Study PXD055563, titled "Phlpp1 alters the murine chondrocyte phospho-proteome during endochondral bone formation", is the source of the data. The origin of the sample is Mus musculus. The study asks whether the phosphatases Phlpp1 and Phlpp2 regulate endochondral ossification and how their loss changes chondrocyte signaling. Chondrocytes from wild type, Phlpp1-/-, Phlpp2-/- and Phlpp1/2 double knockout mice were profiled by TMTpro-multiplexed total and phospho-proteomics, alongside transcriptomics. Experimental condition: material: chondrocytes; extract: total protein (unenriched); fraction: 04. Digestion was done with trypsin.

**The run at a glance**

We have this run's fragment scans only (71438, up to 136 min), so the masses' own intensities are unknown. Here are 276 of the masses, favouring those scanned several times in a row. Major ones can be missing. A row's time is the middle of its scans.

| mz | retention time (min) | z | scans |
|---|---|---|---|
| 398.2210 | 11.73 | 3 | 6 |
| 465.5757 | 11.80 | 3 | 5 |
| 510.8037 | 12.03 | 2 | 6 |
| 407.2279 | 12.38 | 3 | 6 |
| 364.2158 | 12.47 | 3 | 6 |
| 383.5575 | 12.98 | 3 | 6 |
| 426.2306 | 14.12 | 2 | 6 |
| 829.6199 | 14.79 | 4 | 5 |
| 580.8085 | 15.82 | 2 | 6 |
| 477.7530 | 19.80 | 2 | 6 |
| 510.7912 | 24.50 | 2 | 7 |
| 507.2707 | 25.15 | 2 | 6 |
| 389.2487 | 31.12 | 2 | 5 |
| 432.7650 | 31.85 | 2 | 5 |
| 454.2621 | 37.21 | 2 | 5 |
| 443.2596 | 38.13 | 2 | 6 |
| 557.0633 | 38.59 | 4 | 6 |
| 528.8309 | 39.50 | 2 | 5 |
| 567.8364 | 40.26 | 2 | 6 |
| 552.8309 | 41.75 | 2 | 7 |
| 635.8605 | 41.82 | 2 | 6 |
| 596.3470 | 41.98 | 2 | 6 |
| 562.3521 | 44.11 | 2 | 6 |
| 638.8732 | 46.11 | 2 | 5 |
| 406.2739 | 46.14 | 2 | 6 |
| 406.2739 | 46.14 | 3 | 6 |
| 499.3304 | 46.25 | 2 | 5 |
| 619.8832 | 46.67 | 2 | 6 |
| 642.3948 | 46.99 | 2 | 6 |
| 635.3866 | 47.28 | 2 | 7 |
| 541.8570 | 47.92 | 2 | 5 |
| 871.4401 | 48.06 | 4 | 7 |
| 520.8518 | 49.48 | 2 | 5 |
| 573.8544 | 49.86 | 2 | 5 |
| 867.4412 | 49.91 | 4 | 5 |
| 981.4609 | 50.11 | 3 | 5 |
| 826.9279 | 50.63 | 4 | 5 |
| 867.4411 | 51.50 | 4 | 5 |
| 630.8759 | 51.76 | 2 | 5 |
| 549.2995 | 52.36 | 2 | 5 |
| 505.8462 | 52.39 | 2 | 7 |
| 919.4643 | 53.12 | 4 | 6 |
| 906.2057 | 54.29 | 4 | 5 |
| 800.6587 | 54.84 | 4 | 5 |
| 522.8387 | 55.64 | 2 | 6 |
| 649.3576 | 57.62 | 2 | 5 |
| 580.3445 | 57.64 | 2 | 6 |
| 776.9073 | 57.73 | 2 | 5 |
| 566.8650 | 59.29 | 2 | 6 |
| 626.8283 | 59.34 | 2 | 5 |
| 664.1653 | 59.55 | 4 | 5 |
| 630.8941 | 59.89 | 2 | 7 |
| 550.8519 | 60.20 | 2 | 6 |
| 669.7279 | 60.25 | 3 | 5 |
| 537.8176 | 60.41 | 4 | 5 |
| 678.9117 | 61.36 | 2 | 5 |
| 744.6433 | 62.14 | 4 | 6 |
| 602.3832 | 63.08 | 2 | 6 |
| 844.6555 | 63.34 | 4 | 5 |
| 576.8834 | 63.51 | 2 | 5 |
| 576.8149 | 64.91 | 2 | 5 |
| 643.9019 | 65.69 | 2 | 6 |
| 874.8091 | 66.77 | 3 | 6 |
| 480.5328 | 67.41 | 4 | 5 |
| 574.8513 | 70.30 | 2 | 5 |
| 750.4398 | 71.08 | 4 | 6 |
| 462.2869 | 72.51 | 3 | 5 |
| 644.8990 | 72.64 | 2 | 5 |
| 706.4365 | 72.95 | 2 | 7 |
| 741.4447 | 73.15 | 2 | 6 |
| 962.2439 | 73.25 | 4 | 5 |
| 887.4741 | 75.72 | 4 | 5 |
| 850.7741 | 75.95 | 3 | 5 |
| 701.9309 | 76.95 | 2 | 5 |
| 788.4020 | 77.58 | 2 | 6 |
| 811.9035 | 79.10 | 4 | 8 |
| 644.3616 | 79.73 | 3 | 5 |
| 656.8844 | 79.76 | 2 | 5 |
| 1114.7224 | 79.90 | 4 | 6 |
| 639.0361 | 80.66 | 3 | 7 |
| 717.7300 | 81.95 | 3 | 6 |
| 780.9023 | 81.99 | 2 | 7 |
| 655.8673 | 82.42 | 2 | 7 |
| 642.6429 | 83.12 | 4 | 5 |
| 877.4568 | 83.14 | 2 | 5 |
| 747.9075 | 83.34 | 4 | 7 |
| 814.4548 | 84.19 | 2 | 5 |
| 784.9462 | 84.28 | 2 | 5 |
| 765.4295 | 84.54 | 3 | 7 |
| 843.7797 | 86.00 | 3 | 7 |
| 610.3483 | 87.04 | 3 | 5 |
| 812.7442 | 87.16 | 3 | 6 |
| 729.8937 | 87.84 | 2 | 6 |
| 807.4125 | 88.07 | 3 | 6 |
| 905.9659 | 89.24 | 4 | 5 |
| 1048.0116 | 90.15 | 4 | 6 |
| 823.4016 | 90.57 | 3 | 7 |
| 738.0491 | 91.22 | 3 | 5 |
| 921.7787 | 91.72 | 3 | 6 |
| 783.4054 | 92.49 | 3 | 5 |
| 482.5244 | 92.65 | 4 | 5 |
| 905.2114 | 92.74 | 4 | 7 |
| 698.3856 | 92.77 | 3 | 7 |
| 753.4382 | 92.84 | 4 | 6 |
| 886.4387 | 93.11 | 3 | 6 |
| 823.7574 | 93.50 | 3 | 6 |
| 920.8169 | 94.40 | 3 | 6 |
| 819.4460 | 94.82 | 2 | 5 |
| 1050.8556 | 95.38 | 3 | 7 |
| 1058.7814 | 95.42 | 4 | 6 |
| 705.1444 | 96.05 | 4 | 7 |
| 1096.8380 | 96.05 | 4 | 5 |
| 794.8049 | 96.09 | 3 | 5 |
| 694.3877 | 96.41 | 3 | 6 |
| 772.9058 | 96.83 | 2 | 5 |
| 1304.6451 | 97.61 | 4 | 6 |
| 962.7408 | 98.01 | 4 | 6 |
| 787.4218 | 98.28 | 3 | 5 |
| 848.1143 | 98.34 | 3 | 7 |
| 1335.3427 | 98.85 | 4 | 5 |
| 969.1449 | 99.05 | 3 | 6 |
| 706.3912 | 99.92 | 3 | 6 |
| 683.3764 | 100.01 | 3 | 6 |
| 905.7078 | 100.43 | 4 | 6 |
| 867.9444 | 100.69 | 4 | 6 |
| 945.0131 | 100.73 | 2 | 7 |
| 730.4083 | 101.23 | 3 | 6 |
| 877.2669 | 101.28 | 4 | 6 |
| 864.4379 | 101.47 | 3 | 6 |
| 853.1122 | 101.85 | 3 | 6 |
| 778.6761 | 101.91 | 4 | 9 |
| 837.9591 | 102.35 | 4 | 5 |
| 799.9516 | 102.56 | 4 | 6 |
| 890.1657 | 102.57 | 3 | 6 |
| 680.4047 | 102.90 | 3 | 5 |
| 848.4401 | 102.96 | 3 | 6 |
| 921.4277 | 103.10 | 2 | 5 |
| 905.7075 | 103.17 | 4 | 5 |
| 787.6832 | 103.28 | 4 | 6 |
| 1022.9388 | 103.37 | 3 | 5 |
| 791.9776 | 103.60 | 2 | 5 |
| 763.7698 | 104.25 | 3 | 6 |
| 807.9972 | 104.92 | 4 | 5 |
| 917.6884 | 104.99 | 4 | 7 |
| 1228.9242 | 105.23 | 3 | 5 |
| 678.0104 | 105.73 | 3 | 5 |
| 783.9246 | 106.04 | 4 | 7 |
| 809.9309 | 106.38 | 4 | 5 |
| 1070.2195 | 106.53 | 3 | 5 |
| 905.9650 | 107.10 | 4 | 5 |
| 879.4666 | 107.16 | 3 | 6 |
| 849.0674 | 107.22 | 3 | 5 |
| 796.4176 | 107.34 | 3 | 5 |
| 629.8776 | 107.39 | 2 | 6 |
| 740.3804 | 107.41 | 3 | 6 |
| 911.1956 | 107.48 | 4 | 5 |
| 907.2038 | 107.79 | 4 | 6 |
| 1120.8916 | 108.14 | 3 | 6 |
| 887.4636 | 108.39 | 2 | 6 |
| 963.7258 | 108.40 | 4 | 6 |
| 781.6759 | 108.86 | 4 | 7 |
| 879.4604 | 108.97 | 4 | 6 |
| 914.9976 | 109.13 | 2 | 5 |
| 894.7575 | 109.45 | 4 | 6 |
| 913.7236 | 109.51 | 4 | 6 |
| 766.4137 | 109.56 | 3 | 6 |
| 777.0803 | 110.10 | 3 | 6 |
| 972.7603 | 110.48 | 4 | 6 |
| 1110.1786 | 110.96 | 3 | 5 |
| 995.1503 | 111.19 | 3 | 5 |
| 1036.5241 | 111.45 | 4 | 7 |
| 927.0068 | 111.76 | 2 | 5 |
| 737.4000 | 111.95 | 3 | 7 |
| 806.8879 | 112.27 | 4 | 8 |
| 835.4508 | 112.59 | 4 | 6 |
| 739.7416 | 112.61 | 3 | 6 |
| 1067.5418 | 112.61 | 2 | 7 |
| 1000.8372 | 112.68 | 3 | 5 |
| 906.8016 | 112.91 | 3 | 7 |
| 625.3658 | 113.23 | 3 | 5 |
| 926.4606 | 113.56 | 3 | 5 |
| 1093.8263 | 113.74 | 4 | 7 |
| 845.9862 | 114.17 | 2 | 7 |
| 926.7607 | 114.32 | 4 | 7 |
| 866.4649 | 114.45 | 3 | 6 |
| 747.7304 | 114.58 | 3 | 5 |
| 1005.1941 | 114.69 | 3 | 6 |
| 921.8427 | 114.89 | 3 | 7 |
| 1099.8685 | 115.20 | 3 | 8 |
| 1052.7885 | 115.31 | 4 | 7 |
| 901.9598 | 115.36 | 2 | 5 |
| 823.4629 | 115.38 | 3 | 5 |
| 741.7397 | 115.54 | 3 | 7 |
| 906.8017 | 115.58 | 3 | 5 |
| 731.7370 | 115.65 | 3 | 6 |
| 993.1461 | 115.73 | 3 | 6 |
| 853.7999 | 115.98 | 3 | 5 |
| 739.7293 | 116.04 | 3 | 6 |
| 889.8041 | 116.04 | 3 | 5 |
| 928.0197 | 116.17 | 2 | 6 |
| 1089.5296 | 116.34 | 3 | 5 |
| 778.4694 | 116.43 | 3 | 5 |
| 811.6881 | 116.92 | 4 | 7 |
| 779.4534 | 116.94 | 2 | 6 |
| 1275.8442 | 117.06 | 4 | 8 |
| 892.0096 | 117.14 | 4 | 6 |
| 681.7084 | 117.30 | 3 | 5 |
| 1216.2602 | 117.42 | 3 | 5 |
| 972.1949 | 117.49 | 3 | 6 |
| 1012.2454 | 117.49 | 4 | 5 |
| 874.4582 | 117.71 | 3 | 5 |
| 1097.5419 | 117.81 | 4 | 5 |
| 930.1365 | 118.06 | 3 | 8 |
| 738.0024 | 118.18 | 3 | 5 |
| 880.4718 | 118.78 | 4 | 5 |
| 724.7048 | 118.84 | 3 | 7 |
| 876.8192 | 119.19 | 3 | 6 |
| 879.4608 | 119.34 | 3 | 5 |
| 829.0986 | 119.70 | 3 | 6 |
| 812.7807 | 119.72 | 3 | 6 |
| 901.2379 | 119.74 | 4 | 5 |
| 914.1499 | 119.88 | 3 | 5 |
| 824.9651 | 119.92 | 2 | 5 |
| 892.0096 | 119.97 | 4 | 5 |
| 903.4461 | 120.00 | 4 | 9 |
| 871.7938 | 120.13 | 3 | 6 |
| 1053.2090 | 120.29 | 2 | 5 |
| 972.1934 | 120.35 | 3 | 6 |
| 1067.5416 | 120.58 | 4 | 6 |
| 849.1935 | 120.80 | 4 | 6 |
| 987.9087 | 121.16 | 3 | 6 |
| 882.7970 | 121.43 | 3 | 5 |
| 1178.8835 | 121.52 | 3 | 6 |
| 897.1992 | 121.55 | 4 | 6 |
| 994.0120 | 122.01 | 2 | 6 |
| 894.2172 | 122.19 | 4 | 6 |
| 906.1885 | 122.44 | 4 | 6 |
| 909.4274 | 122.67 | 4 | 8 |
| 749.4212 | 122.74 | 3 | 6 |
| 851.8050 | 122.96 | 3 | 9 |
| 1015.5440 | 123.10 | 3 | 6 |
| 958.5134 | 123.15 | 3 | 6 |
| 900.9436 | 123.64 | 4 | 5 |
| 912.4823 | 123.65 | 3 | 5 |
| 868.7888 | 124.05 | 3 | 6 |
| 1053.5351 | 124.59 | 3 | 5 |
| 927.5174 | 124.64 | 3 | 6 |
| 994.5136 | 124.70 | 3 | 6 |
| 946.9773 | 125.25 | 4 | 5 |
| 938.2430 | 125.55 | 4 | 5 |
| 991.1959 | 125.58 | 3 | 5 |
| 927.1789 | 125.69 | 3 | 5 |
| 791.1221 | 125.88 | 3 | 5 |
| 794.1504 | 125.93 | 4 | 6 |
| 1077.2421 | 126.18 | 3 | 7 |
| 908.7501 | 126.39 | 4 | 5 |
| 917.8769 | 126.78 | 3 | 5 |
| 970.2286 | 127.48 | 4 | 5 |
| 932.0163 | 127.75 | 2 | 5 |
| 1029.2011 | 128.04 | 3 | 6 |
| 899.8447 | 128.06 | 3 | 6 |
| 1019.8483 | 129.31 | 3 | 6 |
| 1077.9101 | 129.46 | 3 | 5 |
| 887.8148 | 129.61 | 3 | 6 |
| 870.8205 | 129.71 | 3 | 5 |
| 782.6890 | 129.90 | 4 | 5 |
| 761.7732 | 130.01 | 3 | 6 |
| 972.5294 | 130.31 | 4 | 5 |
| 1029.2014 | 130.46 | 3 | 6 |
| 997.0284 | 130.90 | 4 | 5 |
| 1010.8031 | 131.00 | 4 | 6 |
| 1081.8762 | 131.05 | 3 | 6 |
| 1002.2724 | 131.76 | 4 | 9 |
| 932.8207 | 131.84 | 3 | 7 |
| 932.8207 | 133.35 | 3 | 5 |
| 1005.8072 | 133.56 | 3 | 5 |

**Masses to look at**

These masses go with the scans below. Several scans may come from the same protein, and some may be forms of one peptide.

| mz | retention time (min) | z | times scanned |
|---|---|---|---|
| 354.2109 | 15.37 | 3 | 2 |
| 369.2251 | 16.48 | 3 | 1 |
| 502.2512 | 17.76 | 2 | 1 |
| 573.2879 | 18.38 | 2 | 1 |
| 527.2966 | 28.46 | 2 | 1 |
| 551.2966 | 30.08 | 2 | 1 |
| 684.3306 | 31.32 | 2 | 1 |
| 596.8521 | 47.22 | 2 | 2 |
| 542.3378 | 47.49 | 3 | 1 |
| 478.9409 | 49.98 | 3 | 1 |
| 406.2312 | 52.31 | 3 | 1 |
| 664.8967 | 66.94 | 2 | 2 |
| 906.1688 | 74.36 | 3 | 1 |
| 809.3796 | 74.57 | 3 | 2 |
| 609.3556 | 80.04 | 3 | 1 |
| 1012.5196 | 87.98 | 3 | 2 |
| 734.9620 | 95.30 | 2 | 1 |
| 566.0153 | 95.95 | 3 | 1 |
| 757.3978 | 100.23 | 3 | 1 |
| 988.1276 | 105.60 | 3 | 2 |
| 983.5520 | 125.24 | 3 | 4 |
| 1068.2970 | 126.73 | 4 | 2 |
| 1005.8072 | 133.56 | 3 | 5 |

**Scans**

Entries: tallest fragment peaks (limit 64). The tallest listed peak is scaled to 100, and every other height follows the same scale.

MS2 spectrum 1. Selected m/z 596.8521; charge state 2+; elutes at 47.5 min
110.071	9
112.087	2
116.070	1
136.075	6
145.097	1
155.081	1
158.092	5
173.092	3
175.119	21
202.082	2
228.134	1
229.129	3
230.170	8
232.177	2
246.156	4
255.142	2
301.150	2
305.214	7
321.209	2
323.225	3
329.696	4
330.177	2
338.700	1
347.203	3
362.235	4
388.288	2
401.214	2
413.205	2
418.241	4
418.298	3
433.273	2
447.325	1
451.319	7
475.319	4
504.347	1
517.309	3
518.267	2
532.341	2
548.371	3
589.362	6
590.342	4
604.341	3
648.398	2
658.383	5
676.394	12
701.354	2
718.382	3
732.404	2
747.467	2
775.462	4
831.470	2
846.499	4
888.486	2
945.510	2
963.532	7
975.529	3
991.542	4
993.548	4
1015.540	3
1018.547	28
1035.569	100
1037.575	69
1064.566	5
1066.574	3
Ranking:
#1 [+304.2071]-GLNSVATAR (very strong)
Peak annotations:
112.087,imm(R-NH3)
158.092,y1-NH3
175.119,y1
229.129,y2-NH3
246.156,y2
301.150,NSV internal
305.214,intact tag
330.177,y3-NH3
347.203,y3
362.235,b1
401.214,y4-NH3
418.241,y4
447.325,a2
475.319,b2
517.309,y5
589.362,b3
604.341,y6
648.398,a4
658.383,b4-H2O
676.394,b4
701.354,y7-NH3
718.382,y7
747.467,a5
775.462,b5
831.470,y8
846.499,b6

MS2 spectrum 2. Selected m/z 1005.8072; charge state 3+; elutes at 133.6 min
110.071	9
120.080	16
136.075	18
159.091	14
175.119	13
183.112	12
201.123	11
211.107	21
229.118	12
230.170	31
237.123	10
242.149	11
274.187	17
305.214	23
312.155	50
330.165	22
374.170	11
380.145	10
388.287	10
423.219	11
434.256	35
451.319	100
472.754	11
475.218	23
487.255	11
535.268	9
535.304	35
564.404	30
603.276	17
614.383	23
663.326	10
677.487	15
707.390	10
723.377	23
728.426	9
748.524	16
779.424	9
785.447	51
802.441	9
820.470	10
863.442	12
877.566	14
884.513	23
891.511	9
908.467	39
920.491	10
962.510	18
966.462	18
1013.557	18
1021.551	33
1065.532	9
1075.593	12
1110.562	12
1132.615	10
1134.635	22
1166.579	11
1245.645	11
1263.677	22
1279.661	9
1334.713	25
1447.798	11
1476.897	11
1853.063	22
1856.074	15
Ranking:
#1 [+42.0106]-SVTYDDSVGVEVSSDSFWEVGNYK[+304.2071] (strong)
Peak annotations:
120.080,imm(F)
136.075,imm(Y)
159.091,imm(W)
201.123,a2
211.107,b2-H2O
229.118,b2
305.214,intact tag
312.155,b3-H2O
330.165,b3
380.145,TYD internal
451.319,y1
475.218,b4-H2O
614.383,y2
728.426,y3
785.447,y4
884.513,y5
1013.557,y6

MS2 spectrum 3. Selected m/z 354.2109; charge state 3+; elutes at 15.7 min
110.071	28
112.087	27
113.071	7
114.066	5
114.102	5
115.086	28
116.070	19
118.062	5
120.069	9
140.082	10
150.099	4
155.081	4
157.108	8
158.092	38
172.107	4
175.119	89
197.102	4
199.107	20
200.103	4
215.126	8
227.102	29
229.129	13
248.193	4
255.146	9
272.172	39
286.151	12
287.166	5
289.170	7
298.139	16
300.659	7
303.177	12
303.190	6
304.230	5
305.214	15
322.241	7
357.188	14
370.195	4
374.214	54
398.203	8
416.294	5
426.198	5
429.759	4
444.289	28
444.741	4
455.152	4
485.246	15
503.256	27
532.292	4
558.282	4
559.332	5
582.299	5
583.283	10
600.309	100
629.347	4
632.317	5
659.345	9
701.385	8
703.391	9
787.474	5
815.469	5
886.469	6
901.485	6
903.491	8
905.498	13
Ranking:
#1 [+304.2071]-RPEAGAR (very strong)
Peak annotations:
112.087,imm(R-NH3)
157.108,y1-H2O
158.092,y1-NH3
175.119,y1
199.107,PE-CO internal
200.103,AGA internal
227.102,PE internal
229.129,y2-NH3
286.151,y3-NH3
298.139,PEA internal
300.659,y6++
303.177,y3
305.214,intact tag
357.188,y4-NH3
374.214,y4
426.198,PEAGA internal
485.246,y5-H2O
503.256,y5
582.299,y6-H2O
583.283,y6-NH3
600.309,y6
787.474,a5
815.469,b5

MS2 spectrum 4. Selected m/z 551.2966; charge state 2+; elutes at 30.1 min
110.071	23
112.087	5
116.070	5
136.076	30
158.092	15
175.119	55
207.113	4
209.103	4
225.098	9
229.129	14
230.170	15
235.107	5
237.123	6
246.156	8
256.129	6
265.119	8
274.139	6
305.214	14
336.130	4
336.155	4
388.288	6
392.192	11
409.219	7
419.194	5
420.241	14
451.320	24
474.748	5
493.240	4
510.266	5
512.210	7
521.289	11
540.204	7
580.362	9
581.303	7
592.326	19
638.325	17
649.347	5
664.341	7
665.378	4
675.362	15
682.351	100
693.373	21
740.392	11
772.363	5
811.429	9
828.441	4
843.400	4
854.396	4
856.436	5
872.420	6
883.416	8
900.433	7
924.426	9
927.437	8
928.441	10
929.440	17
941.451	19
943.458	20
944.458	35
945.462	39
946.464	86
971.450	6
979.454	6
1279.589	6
Ranking:
#1 [+304.2071]-DTATYAR (very strong)
Peak annotations:
112.087,imm(R-NH3)
136.076,imm(Y)
158.092,y1-NH3
175.119,y1
229.129,y2-NH3
246.156,y2
256.129,TAT-H2O internal
274.139,TAT internal
305.214,intact tag
336.155,ATY internal
392.192,y3-NH3
409.219,y3
420.241,b1
493.240,y4-NH3
510.266,y4
521.289,b2
581.303,y5
592.326,b3
664.341,y6-H2O
665.378,a4
675.362,b4-H2O
682.351,y6
693.373,b4
828.441,a5
856.436,b5

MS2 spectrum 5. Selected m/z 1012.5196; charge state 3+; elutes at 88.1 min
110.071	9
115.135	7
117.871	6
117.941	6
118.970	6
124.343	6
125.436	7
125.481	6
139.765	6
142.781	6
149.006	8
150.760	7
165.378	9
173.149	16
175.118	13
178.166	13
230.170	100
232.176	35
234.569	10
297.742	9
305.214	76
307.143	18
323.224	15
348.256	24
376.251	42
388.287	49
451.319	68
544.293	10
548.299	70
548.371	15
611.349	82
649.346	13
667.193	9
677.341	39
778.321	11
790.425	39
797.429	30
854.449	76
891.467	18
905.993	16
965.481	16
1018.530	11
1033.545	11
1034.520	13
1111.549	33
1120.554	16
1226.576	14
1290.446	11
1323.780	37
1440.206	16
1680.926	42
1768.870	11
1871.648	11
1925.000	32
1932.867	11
Ranking:
#1 [+304.2071]-AGDELTK[+304.2071]IEDEDEQGWC[+57.0215]K[+304.2071] (very strong)
Peak annotations:
305.214,intact tag
348.256,a1
376.251,b1
451.319,y1
548.299,b3
611.349,y2
649.346,a4
677.341,b4
790.425,b5
797.429,y3
854.449,y4
891.467,b6
965.481,y5-NH3
1111.549,y6
1226.576,y7
1323.780,b7
1680.926,b10
1925.000,b12

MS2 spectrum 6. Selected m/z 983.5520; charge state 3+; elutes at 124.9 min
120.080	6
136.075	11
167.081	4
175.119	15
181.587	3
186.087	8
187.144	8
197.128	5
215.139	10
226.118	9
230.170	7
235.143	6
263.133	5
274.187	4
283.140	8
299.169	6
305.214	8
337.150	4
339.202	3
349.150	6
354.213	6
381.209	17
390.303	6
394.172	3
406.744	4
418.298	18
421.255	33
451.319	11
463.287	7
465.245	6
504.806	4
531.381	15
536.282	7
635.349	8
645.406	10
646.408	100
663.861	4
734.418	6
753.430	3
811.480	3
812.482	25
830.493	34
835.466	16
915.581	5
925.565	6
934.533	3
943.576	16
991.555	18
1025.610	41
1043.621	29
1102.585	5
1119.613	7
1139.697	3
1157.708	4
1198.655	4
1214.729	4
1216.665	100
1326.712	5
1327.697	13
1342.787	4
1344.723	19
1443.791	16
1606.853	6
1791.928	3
Ranking:
#1 [+304.2071]-LLDPSITLGQYVQPQGVTVVDFVR (very strong)
Peak annotations:
120.080,imm(F)
136.075,imm(Y)
175.119,y1
186.087,GQ internal
187.144,IT-CO internal
197.128,IT-H2O internal
215.139,IT internal
226.118,QP internal
274.187,y2
283.140,PQG internal
299.169,LGQ internal
305.214,intact tag
349.150,GQY internal
390.303,a1
418.298,b1
421.255,y3
531.381,b2
536.282,y4
635.349,y5
646.408,b3
663.861,y12-H2O++
734.418,y6
812.482,b5-H2O
830.493,b5
835.466,y7
915.581,a6
925.565,b6-H2O
934.533,y8
943.576,b6
991.555,y9
1102.585,y10-NH3
1119.613,y10
1139.697,b8-H2O
1157.708,b8
1198.655,y11-H2O
1214.729,b9
1216.665,y11
1326.712,y12-H2O
1327.697,y12-NH3
1342.787,b10
1344.723,y12
1443.791,y13
1606.853,y14
1791.928,y16

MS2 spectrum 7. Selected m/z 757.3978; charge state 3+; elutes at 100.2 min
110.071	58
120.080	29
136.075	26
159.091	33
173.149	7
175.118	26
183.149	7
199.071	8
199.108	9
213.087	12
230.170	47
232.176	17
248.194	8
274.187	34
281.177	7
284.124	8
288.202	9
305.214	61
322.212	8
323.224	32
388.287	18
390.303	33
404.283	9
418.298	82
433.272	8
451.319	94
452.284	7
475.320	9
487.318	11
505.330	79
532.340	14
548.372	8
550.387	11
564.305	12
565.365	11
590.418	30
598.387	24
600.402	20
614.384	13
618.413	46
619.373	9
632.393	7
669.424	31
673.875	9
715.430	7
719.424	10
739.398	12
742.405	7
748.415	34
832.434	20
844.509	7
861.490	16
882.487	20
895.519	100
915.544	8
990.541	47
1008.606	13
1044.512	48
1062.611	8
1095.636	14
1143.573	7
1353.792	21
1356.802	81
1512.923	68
Ranking:
#1 [+304.2071]-GAVSELEHVPDAVLC[+57.0215]DVR (very strong)
Peak annotations:
110.071,imm(H)
175.118,y1
274.187,y2
284.124,PDA internal
305.214,intact tag
433.272,b2
532.340,b3
564.305,b8++
619.373,b4
748.415,b5
832.434,y7
990.541,b7
1044.512,y9
1143.573,y10
Further peaks fit a co-eluting peptide: [+304.2071]-ISLPEAFK[+304.2071], 2+, precursor 756.97. Ions: y1 451.319, b2 505.330, y2 598.387, b3 618.413, y3 669.424, b5 844.509, y5 895.519, b6 915.544, y6 1008.606, b7 1062.611, y7 1095.636

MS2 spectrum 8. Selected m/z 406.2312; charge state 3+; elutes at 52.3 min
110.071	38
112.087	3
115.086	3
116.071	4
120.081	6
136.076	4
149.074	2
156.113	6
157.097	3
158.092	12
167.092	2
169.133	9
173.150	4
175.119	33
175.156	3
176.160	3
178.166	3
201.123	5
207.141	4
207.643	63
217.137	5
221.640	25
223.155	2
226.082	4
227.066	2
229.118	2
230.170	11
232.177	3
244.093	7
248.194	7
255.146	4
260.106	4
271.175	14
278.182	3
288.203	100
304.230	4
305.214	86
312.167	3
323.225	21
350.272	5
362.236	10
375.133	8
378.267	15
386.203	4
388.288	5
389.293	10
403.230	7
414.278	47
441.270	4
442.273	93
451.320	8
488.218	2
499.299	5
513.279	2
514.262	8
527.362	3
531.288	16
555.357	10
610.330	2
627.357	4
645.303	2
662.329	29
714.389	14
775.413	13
Ranking:
#1 [+304.2071]-HLMQDLR (very strong)
Peak annotations:
110.071,imm(H)
112.087,imm(R-NH3)
158.092,y1-NH3
175.119,y1
201.123,DL-CO internal
221.640,b1++
229.118,DL internal
244.093,QD internal
260.106,MQ internal
271.175,y2-NH3
278.182,b2++
288.203,y2
305.214,intact tag
375.133,MQD internal
386.203,y3-NH3
403.230,y3
414.278,a1
442.273,b1
488.218,LMQD internal
513.279,y4-H2O
514.262,y4-NH3
527.362,a2
531.288,y4
555.357,b2
645.303,y5-NH3
662.329,y5
775.413,y6

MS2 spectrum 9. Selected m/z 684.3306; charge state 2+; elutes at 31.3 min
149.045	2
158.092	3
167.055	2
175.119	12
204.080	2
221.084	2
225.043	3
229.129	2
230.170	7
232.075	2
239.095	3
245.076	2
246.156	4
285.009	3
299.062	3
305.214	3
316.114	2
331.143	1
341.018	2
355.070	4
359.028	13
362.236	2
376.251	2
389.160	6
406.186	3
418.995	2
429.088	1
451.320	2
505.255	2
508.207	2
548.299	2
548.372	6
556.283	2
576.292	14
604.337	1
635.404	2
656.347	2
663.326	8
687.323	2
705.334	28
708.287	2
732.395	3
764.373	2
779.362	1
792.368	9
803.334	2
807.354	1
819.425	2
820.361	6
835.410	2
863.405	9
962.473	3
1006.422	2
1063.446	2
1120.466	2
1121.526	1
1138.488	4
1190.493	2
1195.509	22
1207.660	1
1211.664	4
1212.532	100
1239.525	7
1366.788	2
Ranking:
#1 [+304.2071]-GGEDEAVC[+57.0215]AR (very strong)
Peak annotations:
158.092,y1-NH3
175.119,y1
229.129,y2-NH3
246.156,y2
305.214,intact tag
316.114,DEA internal
331.143,AVC[+57.0215] internal
362.236,b1
389.160,y3-NH3
406.186,y3
505.255,y4
548.299,b3
576.292,y5
663.326,b4
687.323,y6-H2O
705.334,y6
764.373,a5
792.368,b5
803.334,y7-NH3
820.361,y7
835.410,a6
863.405,b6
962.473,b7
1006.422,y9
Further peaks fit a co-eluting peptide: [+304.2071]-GNQQSPK[+304.2071], 2+, precursor 683.90. Ions: y1 451.320, y2 548.372, b3 604.337, y3 635.404, b4 732.395, b5 819.425

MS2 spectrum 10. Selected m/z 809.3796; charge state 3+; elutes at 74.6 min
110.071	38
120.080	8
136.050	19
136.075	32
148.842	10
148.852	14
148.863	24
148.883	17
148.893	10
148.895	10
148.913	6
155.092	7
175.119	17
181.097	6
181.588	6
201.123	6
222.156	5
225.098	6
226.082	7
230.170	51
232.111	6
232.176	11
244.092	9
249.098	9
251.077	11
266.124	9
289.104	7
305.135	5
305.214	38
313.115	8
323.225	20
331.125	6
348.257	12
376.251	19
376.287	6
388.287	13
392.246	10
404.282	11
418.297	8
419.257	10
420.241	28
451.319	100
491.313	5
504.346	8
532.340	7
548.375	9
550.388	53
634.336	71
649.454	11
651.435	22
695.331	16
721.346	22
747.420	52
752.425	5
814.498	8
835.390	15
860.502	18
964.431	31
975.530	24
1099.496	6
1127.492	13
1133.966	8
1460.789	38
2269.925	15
Ranking:
#1 [+304.2071]-DWDNEYC[+57.0215]SNEC[+57.0215]VVK[+304.2071] (very strong)
Peak annotations:
136.075,imm(Y)
305.214,intact tag
313.115,SNE-H2O internal
331.125,SNE internal
392.246,a1
420.241,b1
451.319,y1
550.388,y2
649.454,y3
721.346,b3
835.390,b4
964.431,b5
1099.496,a6
1127.492,b6

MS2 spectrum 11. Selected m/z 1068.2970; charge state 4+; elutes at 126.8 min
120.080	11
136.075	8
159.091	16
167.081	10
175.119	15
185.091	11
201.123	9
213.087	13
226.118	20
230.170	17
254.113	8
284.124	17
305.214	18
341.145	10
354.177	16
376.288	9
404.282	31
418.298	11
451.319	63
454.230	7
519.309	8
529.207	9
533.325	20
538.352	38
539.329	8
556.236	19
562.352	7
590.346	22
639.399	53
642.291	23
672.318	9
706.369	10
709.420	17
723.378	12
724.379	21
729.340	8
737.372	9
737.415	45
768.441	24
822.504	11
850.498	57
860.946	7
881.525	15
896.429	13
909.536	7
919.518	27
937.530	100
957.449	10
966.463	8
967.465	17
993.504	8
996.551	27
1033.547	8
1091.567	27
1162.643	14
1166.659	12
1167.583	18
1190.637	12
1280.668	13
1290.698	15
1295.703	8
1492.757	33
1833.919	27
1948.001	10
Ranking:
#1 [+304.2071]-VEGFLSPQQSDPDAMNLWIPSSSLAEGIDLETSK[+304.2071] (very strong)
Peak annotations:
120.080,imm(F)
159.091,imm(W)
167.081,SP-H2O internal
185.091,SP internal
201.123,LS internal
213.087,DP internal
226.118,PQ internal
284.124,PDA internal
305.214,intact tag
354.177,PQQ internal
376.288,a1
404.282,b1
451.319,y1
529.207,PDAMN internal
533.325,b2
538.352,y2
556.236,PQQSD internal
562.352,a3
590.346,b3
639.399,y3
642.291,PDAMNL internal
709.420,a4
737.415,b4
768.441,y4
822.504,a5
850.498,b5
881.525,y5
909.536,a6
919.518,b6-H2O
937.530,b6
996.551,y6
1162.643,b8
1166.659,y8
1290.698,b9
1295.703,y9
1492.757,b11

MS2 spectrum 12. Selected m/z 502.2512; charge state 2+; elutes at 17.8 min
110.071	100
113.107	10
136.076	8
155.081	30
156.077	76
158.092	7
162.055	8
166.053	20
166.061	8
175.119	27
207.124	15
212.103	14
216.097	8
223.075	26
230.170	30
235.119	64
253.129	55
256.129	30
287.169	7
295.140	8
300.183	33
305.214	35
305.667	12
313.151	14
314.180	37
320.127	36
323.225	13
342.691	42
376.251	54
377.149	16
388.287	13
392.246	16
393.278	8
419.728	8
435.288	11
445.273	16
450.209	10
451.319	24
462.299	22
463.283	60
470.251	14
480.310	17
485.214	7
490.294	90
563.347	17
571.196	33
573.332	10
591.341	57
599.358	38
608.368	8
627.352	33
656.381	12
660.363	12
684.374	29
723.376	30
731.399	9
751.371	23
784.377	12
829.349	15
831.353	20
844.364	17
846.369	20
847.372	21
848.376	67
Ranking:
#1 [+304.2071]-ANHGPGM[+15.9949] (very strong)
Peak annotations:
110.071,imm(H)
166.053,y1
212.103,GPG internal
223.075,y2
256.129,y3-CH4SO
305.214,intact tag
313.151,y4-CH4SO
320.127,y3
342.691,b4++
376.251,b1
377.149,y4
419.728,b6++
450.209,y5-CH4SO
462.299,a2
470.251,precursor-CH4SO++
490.294,b2
599.358,a3
627.352,b3
656.381,a4
684.374,b4

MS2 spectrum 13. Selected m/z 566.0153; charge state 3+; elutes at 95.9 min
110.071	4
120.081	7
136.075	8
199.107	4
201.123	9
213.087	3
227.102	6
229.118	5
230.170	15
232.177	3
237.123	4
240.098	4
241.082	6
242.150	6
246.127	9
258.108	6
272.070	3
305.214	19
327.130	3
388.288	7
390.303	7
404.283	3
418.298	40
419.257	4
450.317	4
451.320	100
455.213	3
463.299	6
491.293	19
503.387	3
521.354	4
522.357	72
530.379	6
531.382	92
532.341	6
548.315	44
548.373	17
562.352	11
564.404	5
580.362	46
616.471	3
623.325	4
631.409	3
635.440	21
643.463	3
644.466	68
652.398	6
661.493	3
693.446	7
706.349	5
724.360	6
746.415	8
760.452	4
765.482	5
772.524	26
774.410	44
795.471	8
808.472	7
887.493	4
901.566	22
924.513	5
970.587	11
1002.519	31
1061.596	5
Ranking:
#1 [+304.2071]-LILQEC[+57.0215]LAK[+304.2071] (very strong)
Peak annotations:
240.098,QE-H2O internal
242.150,LQ internal
258.108,QE internal
305.214,intact tag
390.303,a1
418.298,b1
451.320,y1
503.387,a2
522.357,y2
531.382,b2
616.471,a3
635.440,y3
644.466,b3
772.524,b4
795.471,y4
901.566,b5
924.513,y5
1061.596,b6

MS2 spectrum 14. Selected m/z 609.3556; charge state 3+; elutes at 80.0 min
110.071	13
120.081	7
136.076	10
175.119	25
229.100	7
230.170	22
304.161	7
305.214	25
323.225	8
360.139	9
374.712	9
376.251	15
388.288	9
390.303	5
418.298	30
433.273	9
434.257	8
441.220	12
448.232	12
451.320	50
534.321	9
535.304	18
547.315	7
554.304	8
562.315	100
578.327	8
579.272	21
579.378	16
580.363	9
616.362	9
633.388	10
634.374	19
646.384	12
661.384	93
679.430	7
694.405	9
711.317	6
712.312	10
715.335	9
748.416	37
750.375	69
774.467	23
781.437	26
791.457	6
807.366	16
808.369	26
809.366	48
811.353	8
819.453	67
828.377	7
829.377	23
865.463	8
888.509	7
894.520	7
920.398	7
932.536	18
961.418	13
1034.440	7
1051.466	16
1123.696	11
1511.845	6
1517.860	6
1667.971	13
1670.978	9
Ranking:
#1 [+304.2071]-ETVNALISDQK[+304.2071] (very strong)
Peak annotations:
305.214,intact tag
434.257,b1
451.320,y1
535.304,b2
579.378,y2
616.362,b3-H2O
634.374,b3
646.384,y9++
694.405,y3
748.416,b4
781.437,y4
791.457,a5
819.453,b5
894.520,y5
932.536,b6
Further peaks fit a co-eluting peptide: [+304.2071]-LC[+57.0215]GDLMNC[+57.0215]LHER, 3+, precursor 607.96. Ions: y1 175.119, y2 304.161, y3 441.220, y4 554.304, b2 578.327, b4 750.375, y6 828.377

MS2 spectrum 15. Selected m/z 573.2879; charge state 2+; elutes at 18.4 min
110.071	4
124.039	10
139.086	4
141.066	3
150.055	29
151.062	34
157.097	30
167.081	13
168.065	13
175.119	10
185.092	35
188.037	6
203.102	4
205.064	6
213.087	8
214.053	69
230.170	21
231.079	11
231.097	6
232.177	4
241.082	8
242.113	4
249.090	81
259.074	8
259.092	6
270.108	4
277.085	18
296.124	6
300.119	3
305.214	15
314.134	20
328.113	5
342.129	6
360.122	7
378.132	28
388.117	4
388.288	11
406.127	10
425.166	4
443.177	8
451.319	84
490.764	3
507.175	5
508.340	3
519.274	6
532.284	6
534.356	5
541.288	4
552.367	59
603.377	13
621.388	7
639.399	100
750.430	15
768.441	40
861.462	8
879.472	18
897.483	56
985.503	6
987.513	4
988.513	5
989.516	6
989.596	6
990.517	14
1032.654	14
Ranking:
#1 TM[+15.9949]EESTK[+304.2071] (very strong)
Peak annotations:
185.092,b2-CH4SO
231.079,b2-H2O
231.097,EE-CO internal
241.082,EE-H2O internal
249.090,b2
259.074,M[+15.9949]E-H2O internal
259.092,EE internal
277.085,M[+15.9949]E internal
305.214,intact tag
314.134,b3-CH4SO
360.122,b3-H2O
378.132,b3
388.117,M[+15.9949]EE-H2O internal
406.127,M[+15.9949]EE internal
443.177,b4-CH4SO
451.319,y1
507.175,b4
534.356,y2-H2O
541.288,precursor-CH4SO++
552.367,y2
621.388,y3-H2O
639.399,y3
750.430,y4-H2O
768.441,y4
879.472,y5-H2O
897.483,y5

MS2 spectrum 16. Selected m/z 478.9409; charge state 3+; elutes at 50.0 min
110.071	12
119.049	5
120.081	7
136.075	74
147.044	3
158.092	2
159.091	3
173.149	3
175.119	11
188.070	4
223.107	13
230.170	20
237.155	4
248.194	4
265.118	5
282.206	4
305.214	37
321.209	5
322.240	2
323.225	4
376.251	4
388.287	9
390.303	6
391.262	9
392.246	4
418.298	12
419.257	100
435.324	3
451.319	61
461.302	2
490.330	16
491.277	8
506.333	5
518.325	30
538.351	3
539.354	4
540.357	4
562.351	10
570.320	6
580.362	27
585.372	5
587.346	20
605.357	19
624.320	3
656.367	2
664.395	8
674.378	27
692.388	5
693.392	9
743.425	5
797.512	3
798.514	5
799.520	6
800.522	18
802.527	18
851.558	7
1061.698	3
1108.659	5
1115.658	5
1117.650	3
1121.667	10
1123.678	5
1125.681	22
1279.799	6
Ranking:
#1 [+304.2071]-NVSSYEK[+304.2071] (very strong)
Peak annotations:
136.075,imm(Y)
305.214,intact tag
391.262,a1
419.257,b1
451.319,y1
490.330,a2
518.325,b2
562.351,y2-H2O
580.362,y2
587.346,b3-H2O
605.357,b3
664.395,a4
674.378,b4-H2O
692.388,b4
743.425,y3

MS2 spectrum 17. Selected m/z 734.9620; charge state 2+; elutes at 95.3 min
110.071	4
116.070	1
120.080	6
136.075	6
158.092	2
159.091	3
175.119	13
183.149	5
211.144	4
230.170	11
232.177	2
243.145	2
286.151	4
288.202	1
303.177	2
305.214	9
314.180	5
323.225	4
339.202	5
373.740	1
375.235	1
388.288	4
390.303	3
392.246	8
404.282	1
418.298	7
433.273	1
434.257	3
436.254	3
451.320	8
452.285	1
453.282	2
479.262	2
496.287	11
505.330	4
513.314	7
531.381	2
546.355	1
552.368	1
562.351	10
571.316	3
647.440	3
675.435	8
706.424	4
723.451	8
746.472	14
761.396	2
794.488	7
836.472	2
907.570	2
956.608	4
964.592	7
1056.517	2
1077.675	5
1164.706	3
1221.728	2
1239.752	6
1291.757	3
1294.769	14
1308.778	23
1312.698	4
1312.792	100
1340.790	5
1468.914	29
Ranking:
#1 [+304.2071]-SLGIAPLPLQR (very strong)
Peak annotations:
158.092,y1-NH3
175.119,y1
286.151,y2-NH3
303.177,y2
305.214,intact tag
339.202,PLQ internal
392.246,b1
452.285,LPLQ internal
496.287,y4-NH3
505.330,b2
513.314,y4
562.351,b3
647.440,a4
675.435,b4
706.424,y6-NH3
723.451,y6
746.472,b5
794.488,y7
907.570,y8
956.608,b7
964.592,y9
1077.675,y10
1468.914,precursor

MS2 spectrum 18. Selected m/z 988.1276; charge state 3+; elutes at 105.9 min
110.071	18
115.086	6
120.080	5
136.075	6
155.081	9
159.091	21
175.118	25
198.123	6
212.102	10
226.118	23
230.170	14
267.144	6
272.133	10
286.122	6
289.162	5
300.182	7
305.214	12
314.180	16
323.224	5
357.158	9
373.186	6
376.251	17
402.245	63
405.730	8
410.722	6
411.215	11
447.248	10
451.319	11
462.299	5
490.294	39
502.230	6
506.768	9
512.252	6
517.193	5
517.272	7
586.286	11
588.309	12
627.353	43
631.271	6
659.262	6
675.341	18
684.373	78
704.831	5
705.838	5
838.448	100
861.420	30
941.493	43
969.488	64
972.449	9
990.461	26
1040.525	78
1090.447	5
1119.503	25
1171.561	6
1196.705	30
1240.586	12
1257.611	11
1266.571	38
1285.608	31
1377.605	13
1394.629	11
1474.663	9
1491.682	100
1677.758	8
Compared with scan 12, the neutral mass is about 1958.87 Da heavier. Recurring here: scan 12's b1, b2, b3 and b4.
Ranking:
#1 [+304.2071]-ANHGPGMAMNWPQFEEWSADLNR (very strong)
Peak annotations:
110.071,imm(H)
120.080,imm(F)
155.081,GP internal
159.091,imm(W)
175.118,y1
198.123,PQ-CO internal
212.102,GPG internal
226.118,PQ internal
272.133,y2-NH3
286.122,PGM internal
289.162,y2
305.214,intact tag
314.180,b3++
357.158,PGMA internal
373.186,PQF internal
376.251,b1
402.245,y3
410.722,b6-H2O++
411.215,b6-NH3++
462.299,a2
490.294,b2
502.230,PQFE internal
512.252,b8-NH3++
517.272,y4
586.286,b9++
588.309,y5
627.353,b3
631.271,PQFEE internal
675.341,y6
684.373,b4
838.448,b6
861.420,y7
941.493,a7
969.488,b7
972.449,y8-H2O
990.461,y8
1040.525,b8
1119.503,y9
1171.561,b9
1257.611,a10
1266.571,y10
1285.608,b10
1377.605,y11-NH3
1394.629,y11
1474.663,y12-NH3
1491.682,y12
1677.758,y13

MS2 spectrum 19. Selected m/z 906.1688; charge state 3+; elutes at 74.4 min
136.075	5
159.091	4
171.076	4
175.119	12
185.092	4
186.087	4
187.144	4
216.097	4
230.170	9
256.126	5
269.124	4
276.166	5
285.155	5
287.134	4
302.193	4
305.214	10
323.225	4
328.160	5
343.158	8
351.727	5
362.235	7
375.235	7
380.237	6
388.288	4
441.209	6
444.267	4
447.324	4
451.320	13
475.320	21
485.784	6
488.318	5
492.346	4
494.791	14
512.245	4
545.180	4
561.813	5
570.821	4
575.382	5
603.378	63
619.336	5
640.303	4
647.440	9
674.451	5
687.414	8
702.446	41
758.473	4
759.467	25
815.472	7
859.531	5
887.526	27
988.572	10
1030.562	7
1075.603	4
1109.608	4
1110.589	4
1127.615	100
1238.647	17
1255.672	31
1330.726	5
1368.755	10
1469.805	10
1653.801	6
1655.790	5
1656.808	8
Ranking:
#1 [+304.2071]-GLQVGQTSTATIQPSQQAQIVTR (very strong)
Peak annotations:
175.119,y1
185.092,PS internal
186.087,GQ internal
216.097,SQ internal
269.124,GQT-H2O internal
276.166,y2
285.155,QVG internal
287.134,GQT internal
305.214,intact tag
328.160,QQA internal
362.235,b1
375.235,y3
441.209,QPSQ internal
447.324,a2
475.320,b2
488.318,y4
512.245,PSQQA internal
575.382,a3
603.378,b3
619.336,y11-H2O++
640.303,PSQQAQ internal
674.451,a4
687.414,y6
702.446,b4
759.467,b5
815.472,y7
859.531,a6
887.526,b6
988.572,b7
1030.562,y9
1075.603,b8
1109.608,y10-H2O
1110.589,y10-NH3
1127.615,y10
1238.647,y11-NH3
1255.672,y11
1330.726,b11-H2O
1368.755,y12
1469.805,y13

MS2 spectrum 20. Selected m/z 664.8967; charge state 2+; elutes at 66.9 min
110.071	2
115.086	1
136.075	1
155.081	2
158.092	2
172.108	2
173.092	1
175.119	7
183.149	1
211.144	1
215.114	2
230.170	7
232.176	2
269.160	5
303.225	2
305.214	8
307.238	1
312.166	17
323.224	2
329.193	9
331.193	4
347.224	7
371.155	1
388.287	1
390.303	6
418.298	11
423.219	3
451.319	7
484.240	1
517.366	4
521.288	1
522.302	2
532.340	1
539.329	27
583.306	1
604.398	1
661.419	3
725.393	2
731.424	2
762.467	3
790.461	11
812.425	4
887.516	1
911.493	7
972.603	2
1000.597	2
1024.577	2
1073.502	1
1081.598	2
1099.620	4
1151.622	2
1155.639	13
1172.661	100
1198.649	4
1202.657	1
Ranking:
#1 [+304.2071]-IVSGEPLPGR (very strong)
Peak annotations:
158.092,y1-NH3
175.119,y1
215.114,y2-NH3
305.214,intact tag
312.166,y3-NH3
329.193,y3
371.155,SGEP internal
390.303,a1
418.298,b1
517.366,b2
522.302,y5-NH3
539.329,y5
604.398,b3
661.419,b4
725.393,y7
762.467,a5
790.461,b5
812.425,y8
887.516,b6
911.493,y9
972.603,a7
1000.597,b7

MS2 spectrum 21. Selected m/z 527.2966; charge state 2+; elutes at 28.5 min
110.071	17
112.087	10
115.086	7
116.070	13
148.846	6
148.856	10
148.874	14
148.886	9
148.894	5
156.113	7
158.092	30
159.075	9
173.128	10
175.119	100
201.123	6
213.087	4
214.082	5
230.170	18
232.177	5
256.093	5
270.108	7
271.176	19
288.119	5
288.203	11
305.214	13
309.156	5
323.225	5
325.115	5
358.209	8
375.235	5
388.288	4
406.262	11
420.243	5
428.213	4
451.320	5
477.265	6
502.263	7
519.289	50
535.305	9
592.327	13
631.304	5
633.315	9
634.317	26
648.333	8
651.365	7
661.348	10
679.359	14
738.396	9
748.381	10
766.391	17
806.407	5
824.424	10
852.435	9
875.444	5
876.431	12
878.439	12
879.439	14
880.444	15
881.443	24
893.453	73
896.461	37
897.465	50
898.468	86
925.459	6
Ranking:
#1 [+304.2071]-TEGSSLR (very strong)
Peak annotations:
112.087,imm(R-NH3)
158.092,y1-NH3
175.119,y1
271.176,y2-NH3
288.203,y2
305.214,intact tag
358.209,y3-NH3
375.235,y3
406.262,b1
502.263,y5-NH3
519.289,y5
535.305,b2
592.327,b3
631.304,y6-NH3
648.333,y6
651.365,a4
661.348,b4-H2O
679.359,b4
738.396,a5
748.381,b5-H2O
766.391,b5

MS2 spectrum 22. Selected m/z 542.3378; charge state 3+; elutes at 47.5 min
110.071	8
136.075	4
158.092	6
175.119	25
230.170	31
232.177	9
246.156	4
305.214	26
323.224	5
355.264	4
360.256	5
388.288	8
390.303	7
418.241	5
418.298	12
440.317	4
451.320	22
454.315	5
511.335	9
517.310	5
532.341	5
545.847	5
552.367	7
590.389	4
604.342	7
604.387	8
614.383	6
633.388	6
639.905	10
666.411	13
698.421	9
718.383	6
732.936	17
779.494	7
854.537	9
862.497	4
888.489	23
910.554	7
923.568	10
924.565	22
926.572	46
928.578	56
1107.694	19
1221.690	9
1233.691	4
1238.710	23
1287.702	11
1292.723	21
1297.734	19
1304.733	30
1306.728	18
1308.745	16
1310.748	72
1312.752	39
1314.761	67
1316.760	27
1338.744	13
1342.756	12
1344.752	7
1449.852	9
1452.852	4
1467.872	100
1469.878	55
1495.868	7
Against scan 1, this peptide measures about 432.30 Da heavier. Recurring here: scan 1's y1, y2, y4, y5, y6 and y7.
Ranking:
#1 [+304.2071]-K[+304.2071]GLNSVATAR (strong)
Peak annotations:
158.092,y1-NH3
175.119,y1
246.156,y2
305.214,intact tag
418.241,y4
454.315,b3++
511.335,b4++
517.310,y5
545.847,b5-H2O++
604.342,y6
604.387,b6++
639.905,b7++
718.383,y7
888.489,y9

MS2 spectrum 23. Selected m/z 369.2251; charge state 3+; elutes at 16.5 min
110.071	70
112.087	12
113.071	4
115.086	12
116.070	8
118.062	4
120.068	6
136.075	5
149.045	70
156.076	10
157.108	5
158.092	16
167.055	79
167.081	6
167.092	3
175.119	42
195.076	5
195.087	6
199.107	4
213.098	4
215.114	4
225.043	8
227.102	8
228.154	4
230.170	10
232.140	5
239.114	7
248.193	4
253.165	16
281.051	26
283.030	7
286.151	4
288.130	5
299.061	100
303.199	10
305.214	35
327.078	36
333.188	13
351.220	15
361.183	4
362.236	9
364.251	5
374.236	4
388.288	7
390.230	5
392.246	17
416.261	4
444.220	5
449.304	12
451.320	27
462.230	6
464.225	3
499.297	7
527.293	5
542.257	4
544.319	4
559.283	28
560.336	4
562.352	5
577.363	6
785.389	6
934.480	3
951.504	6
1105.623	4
Ranking: unidentified

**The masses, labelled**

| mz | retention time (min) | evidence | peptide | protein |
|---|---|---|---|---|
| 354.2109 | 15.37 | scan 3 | [+304.2071]-RPEAGAR | Fbxw8 |
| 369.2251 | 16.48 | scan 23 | no label | - |
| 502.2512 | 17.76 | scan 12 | [+304.2071]-ANHGPGM[+15.9949] | Pacsin2 |
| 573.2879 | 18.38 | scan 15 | TM[+15.9949]EESTK[+304.2071] | Larp7 |
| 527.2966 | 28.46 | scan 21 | [+304.2071]-TEGSSLR | Kdm3b |
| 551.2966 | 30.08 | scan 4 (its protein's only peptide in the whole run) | [+304.2071]-DTATYAR | Slc9a6 (rests on one peptide) |
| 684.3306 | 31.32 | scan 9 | [+304.2071]-GGEDEAVC[+57.0215]AR | Map1s |
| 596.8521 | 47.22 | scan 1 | [+304.2071]-GLNSVATAR | Ephx1 |
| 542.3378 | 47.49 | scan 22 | [+304.2071]-K[+304.2071]GLNSVATAR | Ephx1 |
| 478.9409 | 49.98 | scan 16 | [+304.2071]-NVSSYEK[+304.2071] | Pacsin2 |
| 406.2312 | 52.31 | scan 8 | [+304.2071]-HLMQDLR | Brix1 |
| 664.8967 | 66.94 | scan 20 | [+304.2071]-IVSGEPLPGR | Larp7 |
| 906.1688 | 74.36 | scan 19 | [+304.2071]-GLQVGQTSTATIQPSQQAQIVTR | Tox4 |
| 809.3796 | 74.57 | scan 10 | [+304.2071]-DWDNEYC[+57.0215]SNEC[+57.0215]VVK[+304.2071] | Tox4 |
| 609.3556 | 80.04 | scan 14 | [+304.2071]-ETVNALISDQK[+304.2071] | Kdm3b |
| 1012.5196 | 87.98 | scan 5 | [+304.2071]-AGDELTK[+304.2071]IEDEDEQGWC[+57.0215]K[+304.2071] | Pacsin2 |
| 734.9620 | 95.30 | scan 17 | [+304.2071]-SLGIAPLPLQR | Map1s |
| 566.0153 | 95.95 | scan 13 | [+304.2071]-LILQEC[+57.0215]LAK[+304.2071] | Fbxw8 |
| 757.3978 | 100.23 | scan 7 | [+304.2071]-GAVSELEHVPDAVLC[+57.0215]DVR | Fbxw8 |
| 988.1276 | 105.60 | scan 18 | [+304.2071]-ANHGPGMAMNWPQFEEWSADLNR | Pacsin2 |
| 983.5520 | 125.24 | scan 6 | [+304.2071]-LLDPSITLGQYVQPQGVTVVDFVR | Tsfm |
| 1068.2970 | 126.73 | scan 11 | [+304.2071]-VEGFLSPQQSDPDAMNLWIPSSSLAEGIDLETSK[+304.2071] | Kdm3b |
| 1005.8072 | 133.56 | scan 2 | [+42.0106]-SVTYDDSVGVEVSSDSFWEVGNYK[+304.2071] | Pacsin2 |

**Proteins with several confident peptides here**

- Scans 1 and 22: 2 peptides of Epoxide hydrolase 1 (Ephx1, Q9D379). These scans cover residues 197-206 of its 455 residues.
- Scans 2, 5, 12, 16 and 18: 5 peptides of Protein kinase C and casein kinase substrate in neurons protein 2 (Pacsin2, Q9WVE8). These scans cover residues 2-25, 288-310, 384-390 and 449-466 of its 486 residues.
- Scans 3, 7 and 13: 3 peptides of F-box/WD repeat-containing protein 8 (Fbxw8, Q8BIA4). These scans cover residues 39-45, 179-187 and 200-217 of its 598 residues.
- Scans 9 and 17: 2 peptides of Microtubule-associated protein 1S (Map1s, Q8C052). These scans cover residues 343-352 and 357-367 of its 973 residues.
- Scans 10 and 19: 2 peptides of TOX high mobility group box family member 4 (Tox4, Q8BU11). These scans cover residues 399-421 and 584-597 of its 619 residues.
- Scans 11, 14 and 21: 3 peptides of Lysine-specific demethylase 3B (Kdm3b, Q6ZPY7). These scans cover residues 177-187, 956-989 and 1289-1295 of its 1762 residues.
- Scans 15 and 20: 2 peptides of La-related protein 7 (Larp7, Q05CL8). These scans cover residues 8-14 and 447-456 of its 570 residues.